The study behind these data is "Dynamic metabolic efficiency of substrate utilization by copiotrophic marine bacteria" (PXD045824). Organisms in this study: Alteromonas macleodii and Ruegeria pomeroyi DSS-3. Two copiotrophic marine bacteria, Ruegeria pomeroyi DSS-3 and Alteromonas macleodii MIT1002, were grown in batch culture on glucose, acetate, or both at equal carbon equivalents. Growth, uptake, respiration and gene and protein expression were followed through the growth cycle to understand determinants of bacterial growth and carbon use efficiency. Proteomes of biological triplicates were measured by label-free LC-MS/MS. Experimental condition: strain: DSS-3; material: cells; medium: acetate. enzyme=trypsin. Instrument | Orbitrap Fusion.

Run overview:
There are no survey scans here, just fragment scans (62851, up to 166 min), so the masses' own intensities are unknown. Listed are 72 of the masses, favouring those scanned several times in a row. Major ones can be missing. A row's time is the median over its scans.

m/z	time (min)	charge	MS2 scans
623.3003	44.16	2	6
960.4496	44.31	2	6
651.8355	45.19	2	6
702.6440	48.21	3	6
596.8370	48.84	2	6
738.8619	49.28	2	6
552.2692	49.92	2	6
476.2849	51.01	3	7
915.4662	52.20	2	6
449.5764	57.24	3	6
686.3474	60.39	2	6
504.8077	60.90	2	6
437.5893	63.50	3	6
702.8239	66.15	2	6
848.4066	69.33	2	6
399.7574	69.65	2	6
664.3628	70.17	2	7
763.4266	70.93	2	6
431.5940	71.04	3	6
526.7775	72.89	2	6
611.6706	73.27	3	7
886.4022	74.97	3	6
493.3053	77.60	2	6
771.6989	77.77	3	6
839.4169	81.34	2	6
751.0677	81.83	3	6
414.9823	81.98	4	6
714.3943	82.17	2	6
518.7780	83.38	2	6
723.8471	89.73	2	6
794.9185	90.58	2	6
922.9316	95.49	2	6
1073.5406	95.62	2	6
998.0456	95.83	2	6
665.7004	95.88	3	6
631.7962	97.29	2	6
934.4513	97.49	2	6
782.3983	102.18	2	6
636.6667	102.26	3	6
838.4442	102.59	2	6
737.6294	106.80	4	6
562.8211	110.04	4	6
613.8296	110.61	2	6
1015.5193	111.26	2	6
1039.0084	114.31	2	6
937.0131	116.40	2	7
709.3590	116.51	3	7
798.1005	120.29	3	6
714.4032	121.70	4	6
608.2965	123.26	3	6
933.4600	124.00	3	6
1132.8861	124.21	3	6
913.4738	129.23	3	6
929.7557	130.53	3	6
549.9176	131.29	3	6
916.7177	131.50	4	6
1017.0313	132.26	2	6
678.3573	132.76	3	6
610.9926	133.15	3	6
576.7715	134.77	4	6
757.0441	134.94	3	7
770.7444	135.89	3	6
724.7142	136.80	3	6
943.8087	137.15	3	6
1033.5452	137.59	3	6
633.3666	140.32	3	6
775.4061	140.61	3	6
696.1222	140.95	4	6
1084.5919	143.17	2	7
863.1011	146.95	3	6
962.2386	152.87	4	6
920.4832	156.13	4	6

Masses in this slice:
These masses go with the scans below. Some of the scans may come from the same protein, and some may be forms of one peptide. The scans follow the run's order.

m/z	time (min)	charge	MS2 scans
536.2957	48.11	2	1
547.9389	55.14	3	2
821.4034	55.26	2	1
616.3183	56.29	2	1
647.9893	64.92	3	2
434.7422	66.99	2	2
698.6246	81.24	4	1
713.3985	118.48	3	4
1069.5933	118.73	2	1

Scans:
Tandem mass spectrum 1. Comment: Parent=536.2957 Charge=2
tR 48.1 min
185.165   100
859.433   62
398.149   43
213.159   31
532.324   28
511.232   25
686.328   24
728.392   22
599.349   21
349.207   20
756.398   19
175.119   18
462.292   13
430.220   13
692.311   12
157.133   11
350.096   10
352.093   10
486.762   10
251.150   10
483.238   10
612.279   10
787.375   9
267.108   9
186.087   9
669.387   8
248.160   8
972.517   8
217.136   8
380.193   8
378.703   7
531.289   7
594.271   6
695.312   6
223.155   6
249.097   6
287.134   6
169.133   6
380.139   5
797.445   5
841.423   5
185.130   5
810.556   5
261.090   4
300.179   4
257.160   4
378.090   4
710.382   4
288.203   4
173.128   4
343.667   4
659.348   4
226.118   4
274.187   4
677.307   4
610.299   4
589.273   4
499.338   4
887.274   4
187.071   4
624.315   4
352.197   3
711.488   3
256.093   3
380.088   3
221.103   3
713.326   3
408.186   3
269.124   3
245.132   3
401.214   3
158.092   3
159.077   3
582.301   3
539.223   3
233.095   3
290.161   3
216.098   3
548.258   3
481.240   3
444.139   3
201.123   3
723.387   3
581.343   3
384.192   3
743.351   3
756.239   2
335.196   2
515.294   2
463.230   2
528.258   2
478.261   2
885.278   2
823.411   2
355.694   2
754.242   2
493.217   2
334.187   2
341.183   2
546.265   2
Fragment assignments:
185.165,a2
213.159,b2
248.160,y2
300.179,y5(2+)
334.187,internal-HIT-H2O
349.207,y3
352.197,internal-HIT
355.694,y6-H2O(2+)
380.139,internal-MEH-H2O
380.193,internal-EHI
398.149,internal-MEH
430.220,y7(2+)
462.292,y4
481.240,internal-EHIT
486.762,y8(2+)
511.232,internal-IMEH
581.343,y5-H2O
599.349,y5
610.299,b5
710.382,y6-H2O
723.387,b6
728.392,y6
841.423,y7-H2O
859.433,y7
972.517,y8
Proposed peptide: VIMEHITTK
Conf.: very high
Protein: Dihydroorotase (pyrC, Q5LQ43)

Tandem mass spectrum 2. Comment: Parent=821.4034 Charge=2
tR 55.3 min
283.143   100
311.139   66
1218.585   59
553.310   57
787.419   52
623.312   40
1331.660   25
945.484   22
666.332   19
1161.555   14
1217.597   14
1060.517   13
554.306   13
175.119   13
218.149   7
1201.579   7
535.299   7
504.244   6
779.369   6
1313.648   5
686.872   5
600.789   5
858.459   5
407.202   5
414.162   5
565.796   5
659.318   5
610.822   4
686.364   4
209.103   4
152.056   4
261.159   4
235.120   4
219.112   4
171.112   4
Fragment assignments:
171.112,internal-LG
209.103,internal-HA
218.149,y2
235.120,internal-PH
261.159,internal-FL
283.143,a2
311.139,b2
407.202,internal-PTHA
535.299,y5-H2O
553.310,y5
600.789,y12-H2O(2+)
666.332,y13(2+)
787.419,y7
858.459,y8
945.484,y9
1060.517,y10
1161.555,y11
1201.579,y12-NH3
1218.585,y12
1313.648,y13-H2O
1331.660,y13
Proposed peptide: YFLGTDSAPHPTHAK
Conf.: very high
Protein: Dihydroorotase (pyrC, Q5LQ43)

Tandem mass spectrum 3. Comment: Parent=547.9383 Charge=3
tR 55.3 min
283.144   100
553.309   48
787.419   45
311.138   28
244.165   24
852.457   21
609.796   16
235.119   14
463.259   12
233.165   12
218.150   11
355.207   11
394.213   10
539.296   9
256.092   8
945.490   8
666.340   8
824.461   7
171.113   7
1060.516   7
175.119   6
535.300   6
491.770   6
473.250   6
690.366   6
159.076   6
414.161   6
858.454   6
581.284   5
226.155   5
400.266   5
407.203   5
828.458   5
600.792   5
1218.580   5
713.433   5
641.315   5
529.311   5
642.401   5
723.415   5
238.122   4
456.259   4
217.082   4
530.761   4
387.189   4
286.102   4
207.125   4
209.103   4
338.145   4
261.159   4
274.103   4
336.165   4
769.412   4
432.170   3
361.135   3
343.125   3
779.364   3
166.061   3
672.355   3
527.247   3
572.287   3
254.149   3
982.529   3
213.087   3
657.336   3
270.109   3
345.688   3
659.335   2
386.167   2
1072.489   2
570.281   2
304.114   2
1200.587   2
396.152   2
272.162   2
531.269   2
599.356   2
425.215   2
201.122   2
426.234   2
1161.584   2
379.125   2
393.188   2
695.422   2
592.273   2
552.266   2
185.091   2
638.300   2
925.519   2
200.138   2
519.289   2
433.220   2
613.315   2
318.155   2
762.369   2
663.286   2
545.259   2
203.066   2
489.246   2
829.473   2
Same neutral mass as scan 2, at another charge and at about the same time. The peaks in common include that scan's y2, y5, y7, y8, y9, y10, y12 and y13(2+).
Fragment assignments:
159.076,internal-GT
200.138,y2-H2O
201.122,y2-NH3
203.066,internal-DS
207.125,internal-PH-CO
209.103,internal-HA
217.082,internal-TD
218.150,y2
233.165,internal-FL-CO
235.119,internal-PH
254.149,internal-LGT-H2O
256.092,internal-GTD-H2O
261.159,internal-FL
272.162,internal-LGT
274.103,internal-GTD
283.144,a2
286.102,internal-TDS-H2O
304.114,internal-TDS
311.138,b2
318.155,internal-HPT-H2O
336.165,internal-HPT
345.688,y6(2+)
355.207,y3
361.135,internal-GTDS
387.189,internal-LGTD
393.188,internal-SAPH
394.213,y7(2+)
407.203,internal-PTHA
433.220,internal-PHPT
456.259,y4
473.250,y9(2+)
530.761,y10(2+)
535.300,y5-H2O
553.309,y5
570.281,internal-PHPTH
581.284,y11(2+)
600.792,y12-H2O(2+)
609.796,y12(2+)
641.315,internal-PHPTHA
657.336,y13-H2O(2+)
666.340,y13(2+)
672.355,y6-H2O
690.366,y6
769.412,y7-H2O
787.419,y7
858.454,y8
945.490,y9
1060.516,y10
1218.580,y12
Proposed peptide: YFLGTDSAPHPTHAK
Conf.: very high
Protein: Dihydroorotase (pyrC, Q5LQ43)
Probable co-eluting peptide: LGPDALEPKR, 2+, precursor 548.31. Ions: b2 171.113, y1 175.119, y3 400.266, y4 529.311, y6 713.433, y7 828.458, y9 982.529

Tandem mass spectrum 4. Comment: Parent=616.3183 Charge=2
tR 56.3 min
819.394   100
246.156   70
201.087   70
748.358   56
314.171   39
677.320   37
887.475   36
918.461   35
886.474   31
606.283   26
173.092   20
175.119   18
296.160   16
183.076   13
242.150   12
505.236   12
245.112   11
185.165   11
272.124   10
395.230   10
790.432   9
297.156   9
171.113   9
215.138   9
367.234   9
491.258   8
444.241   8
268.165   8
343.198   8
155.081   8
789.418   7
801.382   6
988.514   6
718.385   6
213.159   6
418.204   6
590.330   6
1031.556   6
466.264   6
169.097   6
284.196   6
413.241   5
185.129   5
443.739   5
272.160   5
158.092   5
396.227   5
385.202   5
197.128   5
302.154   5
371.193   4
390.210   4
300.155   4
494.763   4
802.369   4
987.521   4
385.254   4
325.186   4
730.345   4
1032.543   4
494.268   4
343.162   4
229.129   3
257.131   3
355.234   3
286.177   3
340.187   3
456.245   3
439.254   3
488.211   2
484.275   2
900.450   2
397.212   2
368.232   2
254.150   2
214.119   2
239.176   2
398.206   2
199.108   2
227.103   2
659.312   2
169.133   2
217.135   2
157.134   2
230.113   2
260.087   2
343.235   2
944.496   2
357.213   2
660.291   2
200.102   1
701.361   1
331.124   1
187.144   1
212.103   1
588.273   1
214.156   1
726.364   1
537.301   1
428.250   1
Fragment assignments:
157.134,internal-AL-CO
158.092,y1-NH3
171.113,internal-VA
173.092,a2
175.119,y1
183.076,b2-H2O
185.129,internal-AL
185.165,internal-LV-CO
201.087,b2
213.159,internal-LV
214.119,internal-AAA
229.129,y2-NH3
242.150,internal-VAA
246.156,y2
260.087,internal-SGD
284.196,internal-ALV
286.177,a3
296.160,b3-H2O
314.171,b3
331.124,internal-SGDA
355.234,internal-ALVA
395.230,b4-H2O
413.241,b4
418.204,y4
466.264,b5-H2O
484.275,b5
488.211,y5-NH3
505.236,y5
537.301,b6-H2O
588.273,y6-H2O
606.283,y6
659.312,y7-H2O
660.291,y7-NH3
677.320,y7
730.345,y8-H2O
748.358,y8
801.382,y9-H2O
802.369,y9-NH3
819.394,y9
900.450,y10-H2O
918.461,y10
1031.556,y11
Proposed peptide: EALVAAATSGDAR
Conf.: very high
Protein: Dihydroorotase (pyrC, Q5LQ43)

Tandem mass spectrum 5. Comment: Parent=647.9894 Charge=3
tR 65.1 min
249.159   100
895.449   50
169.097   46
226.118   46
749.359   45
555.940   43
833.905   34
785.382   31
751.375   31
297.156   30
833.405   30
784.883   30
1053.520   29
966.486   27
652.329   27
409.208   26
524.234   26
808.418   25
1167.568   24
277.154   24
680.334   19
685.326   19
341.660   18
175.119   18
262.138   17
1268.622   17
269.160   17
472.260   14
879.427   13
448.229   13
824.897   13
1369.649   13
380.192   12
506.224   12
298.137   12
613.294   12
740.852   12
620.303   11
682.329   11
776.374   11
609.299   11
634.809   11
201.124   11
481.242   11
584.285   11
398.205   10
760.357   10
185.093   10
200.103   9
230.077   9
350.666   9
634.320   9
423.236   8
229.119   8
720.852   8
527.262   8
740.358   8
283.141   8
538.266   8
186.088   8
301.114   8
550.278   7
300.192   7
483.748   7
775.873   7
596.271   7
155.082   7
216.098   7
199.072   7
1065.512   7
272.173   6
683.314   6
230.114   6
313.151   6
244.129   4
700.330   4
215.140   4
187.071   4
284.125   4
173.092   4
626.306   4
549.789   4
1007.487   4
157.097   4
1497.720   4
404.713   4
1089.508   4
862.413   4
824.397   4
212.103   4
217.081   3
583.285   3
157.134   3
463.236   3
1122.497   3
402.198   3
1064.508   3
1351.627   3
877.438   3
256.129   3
Fragment assignments:
155.082,internal-AT-H2O
157.097,internal-GV
169.097,internal-PA
173.092,internal-AT
200.103,internal-AGA
212.103,internal-GAT-H2O
216.098,internal-TN
226.118,internal-PAG
230.114,internal-GAT
244.129,y2-H2O
249.159,a2
262.138,y2
277.154,b2
297.156,internal-PAGA
398.205,internal-PAGAT
404.713,y7(2+)
409.208,y3
448.229,y8(2+)
483.748,y9(2+)
506.224,y4-H2O
524.234,y4
527.262,y10(2+)
555.940,y17(3+)
584.285,y11(2+)
634.320,y5-H2O
634.809,y12(2+)
652.329,y5
685.326,y13(2+)
720.852,y14(2+)
740.358,y15-H2O(2+)
740.852,y15-NH3(2+)
749.359,y15(2+)
775.873,y16-H2O(2+)
776.374,y16-NH3(2+)
784.883,y16(2+)
785.382,y16(2+) isotope
808.418,y7
824.397,y17-H2O(2+)
824.897,y17-NH3(2+)
833.405,y17(2+)
833.905,y17(2+) isotope
877.438,y8-H2O
895.449,y8
966.486,y9
1053.520,y10
1167.568,y11
1268.622,y12
1369.649,y13
1497.720,y15
Proposed peptide: LYPAGATTNSASGVKDFDK
Conf.: very high
Protein: Dihydroorotase (pyrC, Q5LQ43)

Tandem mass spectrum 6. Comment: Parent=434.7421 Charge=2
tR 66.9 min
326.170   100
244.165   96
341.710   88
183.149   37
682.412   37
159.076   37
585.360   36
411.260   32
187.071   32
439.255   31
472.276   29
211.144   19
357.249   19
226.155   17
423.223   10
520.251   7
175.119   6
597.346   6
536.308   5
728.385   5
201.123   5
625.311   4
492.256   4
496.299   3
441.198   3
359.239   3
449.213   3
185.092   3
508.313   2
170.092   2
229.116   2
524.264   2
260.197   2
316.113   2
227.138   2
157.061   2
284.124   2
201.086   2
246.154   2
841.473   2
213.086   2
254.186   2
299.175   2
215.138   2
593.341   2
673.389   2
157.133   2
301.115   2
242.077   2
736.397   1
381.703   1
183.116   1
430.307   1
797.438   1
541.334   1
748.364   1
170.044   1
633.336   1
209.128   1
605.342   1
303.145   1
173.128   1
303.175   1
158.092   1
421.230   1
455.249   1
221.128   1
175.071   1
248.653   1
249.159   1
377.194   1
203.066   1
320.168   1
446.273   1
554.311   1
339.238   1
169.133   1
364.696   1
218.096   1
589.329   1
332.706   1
Fragment assignments:
159.076,a2
183.149,internal-PL-CO
185.092,internal-DP-CO
187.071,b2
201.123,internal-LD-CO
211.144,internal-PL
213.086,internal-DP
226.155,y2-H2O
227.138,y2-NH3
229.116,internal-LD
244.165,y2
284.124,b3
326.170,internal-DPL
332.706,y6-H2O(2+)
339.238,y3-H2O
341.710,y6(2+)
357.249,y3
439.255,internal-PLDI
441.198,internal-DPLD
455.249,y4-NH3
472.276,y4
536.308,internal-PLDIP
585.360,y5
682.412,y6
797.438,y7
Proposed peptide: ADPLDIPK
Conf.: very high
Protein: Dihydroorotase (pyrC, Q5LQ43)

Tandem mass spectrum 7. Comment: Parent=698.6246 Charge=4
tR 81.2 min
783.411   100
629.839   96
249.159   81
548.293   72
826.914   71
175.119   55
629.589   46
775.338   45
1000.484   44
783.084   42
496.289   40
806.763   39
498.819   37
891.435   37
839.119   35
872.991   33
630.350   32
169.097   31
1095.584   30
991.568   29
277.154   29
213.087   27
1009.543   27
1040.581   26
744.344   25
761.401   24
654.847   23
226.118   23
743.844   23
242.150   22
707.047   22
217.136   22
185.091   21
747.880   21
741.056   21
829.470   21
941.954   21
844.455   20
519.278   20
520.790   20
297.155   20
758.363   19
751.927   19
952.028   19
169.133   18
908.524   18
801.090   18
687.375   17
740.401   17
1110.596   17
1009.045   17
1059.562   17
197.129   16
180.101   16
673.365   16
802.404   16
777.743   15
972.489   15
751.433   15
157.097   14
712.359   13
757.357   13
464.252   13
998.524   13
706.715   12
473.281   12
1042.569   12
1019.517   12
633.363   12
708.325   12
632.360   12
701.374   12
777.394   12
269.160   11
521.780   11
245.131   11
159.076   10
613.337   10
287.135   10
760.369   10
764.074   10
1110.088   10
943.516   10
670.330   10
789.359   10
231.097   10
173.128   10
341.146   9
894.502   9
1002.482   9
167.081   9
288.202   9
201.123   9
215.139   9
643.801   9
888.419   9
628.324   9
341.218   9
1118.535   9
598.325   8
Relative to scan 5, this peptide measures about 849.52 Da heavier. The peaks in common include scan 5's b2. Shifted by that mass, divided by the ion's charge: scan 5's y7(2+) to 829.470 (y14(2+) here), y8(2+) to 872.991 (y15(2+) here), y9(2+) to 908.524 (y16(2+) here), y10(2+) to 952.028 (y17(2+) here), y11(2+) to 1009.045 (y18(2+) here).
Fragment assignments:
175.119,y1
226.118,internal-PAG
249.159,a2
277.154,b2
287.135,y2-NH3
297.155,internal-PAGA
498.819,y8(2+)
629.589,y24(4+)
629.839,y24(4+) isotope
687.375,y11(2+)
706.715,y19(3+)
707.047,y19(3+) isotope
740.401,y20(3+)
751.433,y12(2+)
758.363,b16-H2O(2+)
764.074,y21(3+)
783.084,y22(3+)
783.411,y22(3+) isotope
806.763,y23(3+)
829.470,y14(2+)
839.119,y24(3+)
872.991,y15(2+)
908.524,y16(2+)
943.516,y17-NH3(2+)
952.028,y17(2+)
1009.045,y18(2+)
1009.543,y18(2+) isotope
1059.562,y19(2+)
1110.088,y20(2+)
1110.596,y20(2+) isotope
Proposed peptide: LYPAGATTNSASGVKDFDKVRPVLER
Conf.: very high
Protein: Dihydroorotase (pyrC, Q5LQ43)

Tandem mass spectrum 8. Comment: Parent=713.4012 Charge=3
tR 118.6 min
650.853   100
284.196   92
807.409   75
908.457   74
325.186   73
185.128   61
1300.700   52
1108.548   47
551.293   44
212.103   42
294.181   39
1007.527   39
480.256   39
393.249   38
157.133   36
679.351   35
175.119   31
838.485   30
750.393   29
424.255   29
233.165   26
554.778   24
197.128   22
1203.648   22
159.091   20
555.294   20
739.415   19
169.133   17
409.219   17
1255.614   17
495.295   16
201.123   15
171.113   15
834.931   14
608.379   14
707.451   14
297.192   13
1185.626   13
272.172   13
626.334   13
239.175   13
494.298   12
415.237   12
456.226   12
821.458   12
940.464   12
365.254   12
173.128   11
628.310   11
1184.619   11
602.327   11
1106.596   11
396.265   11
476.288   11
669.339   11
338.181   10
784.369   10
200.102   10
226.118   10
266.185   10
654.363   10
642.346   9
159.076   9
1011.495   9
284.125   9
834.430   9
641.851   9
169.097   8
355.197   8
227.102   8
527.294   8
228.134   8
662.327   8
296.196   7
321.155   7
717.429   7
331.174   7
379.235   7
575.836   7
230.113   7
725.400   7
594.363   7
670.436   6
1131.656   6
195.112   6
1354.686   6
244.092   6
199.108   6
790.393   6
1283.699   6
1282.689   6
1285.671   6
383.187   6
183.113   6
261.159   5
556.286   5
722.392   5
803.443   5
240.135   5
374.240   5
Fragment assignments:
157.133,a2
159.076,internal-TG
169.133,internal-VP-CO
173.128,internal-VT-CO
175.119,y1
183.113,internal-VT-H2O
185.128,b2
195.112,internal-PP
197.128,internal-VP
200.102,internal-AQ
201.123,internal-VT
212.103,internal-PN
228.134,internal-NL
230.113,internal-TGA
266.185,b3-H2O
284.196,b3
294.181,internal-VPP
296.196,internal-PVV
321.155,y2-NH3
325.186,internal-PNL
338.181,y2
393.249,internal-VPPV
409.219,y3
415.237,b4
424.255,internal-PNLV
456.226,internal-MPNL
480.256,y4
494.298,internal-PPVVT
551.293,y5
602.327,y12(2+)
626.334,b6
641.851,y13-H2O(2+)
642.346,y13-NH3(2+)
650.853,y13(2+)
662.327,y6-NH3
679.351,y6
722.392,b7-NH3
739.415,b7
750.393,y7
807.409,y8
821.458,b8-NH3
838.485,b8
908.457,y9
1007.527,y10
1106.596,y11
1131.656,b11
1185.626,y12-H2O
1203.648,y12
1282.689,y13-H2O
1283.699,y13-H2O isotope
1300.700,y13
Proposed peptide: AIVMPNLVPPVVTGAQAAAYR
Conf.: high
Protein: Dihydroorotase (pyrC, Q5LQ43)

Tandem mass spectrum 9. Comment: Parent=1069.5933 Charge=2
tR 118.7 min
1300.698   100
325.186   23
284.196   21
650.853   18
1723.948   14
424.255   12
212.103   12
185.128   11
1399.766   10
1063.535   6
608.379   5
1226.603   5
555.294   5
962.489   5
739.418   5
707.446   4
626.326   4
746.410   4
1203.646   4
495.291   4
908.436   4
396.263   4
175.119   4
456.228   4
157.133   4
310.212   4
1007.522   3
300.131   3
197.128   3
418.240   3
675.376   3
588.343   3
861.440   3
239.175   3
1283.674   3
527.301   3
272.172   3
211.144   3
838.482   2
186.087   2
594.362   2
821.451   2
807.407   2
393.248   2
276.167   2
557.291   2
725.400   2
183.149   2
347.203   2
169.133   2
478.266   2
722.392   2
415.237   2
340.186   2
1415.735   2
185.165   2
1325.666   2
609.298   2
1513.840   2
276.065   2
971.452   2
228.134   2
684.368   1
Same neutral mass as scan 8, in a different charge state and at about the same time. Recurring here: that scan's b7, b8, y1, y8, y10, y12, y13 and y13(2+).
Fragment assignments:
157.133,a2
169.133,internal-VP-CO
175.119,y1
185.128,b2
197.128,internal-VP
212.103,internal-PN
228.134,internal-NL
284.196,b3
310.212,internal-LVP
325.186,internal-PNL
393.248,internal-VPPV
415.237,b4
424.255,internal-PNLV
456.228,internal-MPNL
609.298,b6-NH3
626.326,b6
650.853,y13(2+)
722.392,b7-NH3
739.418,b7
807.407,y8
821.451,b8-NH3
838.482,b8
1007.522,y10
1203.646,y12
1283.674,y13-NH3
1300.698,y13
1399.766,y14
1723.948,y17
Proposed peptide: AIVMPNLVPPVVTGAQAAAYR
Conf.: very high
Protein: Dihydroorotase (pyrC, Q5LQ43)
Probable co-eluting peptide: ANNISYEPVPIETNAEAQQQYLAGAC(+57.02)DVYTTDASGLAATR, 4+, precursor 1069.01. Ions: b2 186.087, y2 276.167, b3 300.131, y3 347.203, y4 418.240, y6 588.343, y7 675.376, y8 746.410, y9 861.440, y10 962.489, y11 1063.535, y12 1226.603, y13 1325.666

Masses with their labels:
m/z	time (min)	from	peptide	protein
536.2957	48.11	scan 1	VIMEHITTK	pyrC
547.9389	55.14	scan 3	YFLGTDSAPHPTHAK	pyrC
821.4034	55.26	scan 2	YFLGTDSAPHPTHAK	pyrC
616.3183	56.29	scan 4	EALVAAATSGDAR	pyrC
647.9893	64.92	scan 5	LYPAGATTNSASGVKDFDK	pyrC
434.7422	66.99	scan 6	ADPLDIPK	pyrC
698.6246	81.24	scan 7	LYPAGATTNSASGVKDFDKVRPVLER	pyrC
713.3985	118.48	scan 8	AIVMPNLVPPVVTGAQAAAYR	pyrC
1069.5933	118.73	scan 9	AIVMPNLVPPVVTGAQAAAYR	pyrC

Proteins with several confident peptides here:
- Scans 1, 2, 3, 4, 5, 6, 7, 8 and 9: 7 peptides of Dihydroorotase (pyrC, Q5LQ43). These scans cover residues 37-57, 101-126, 171-179, 230-257 and 315-322 of its 346 residues.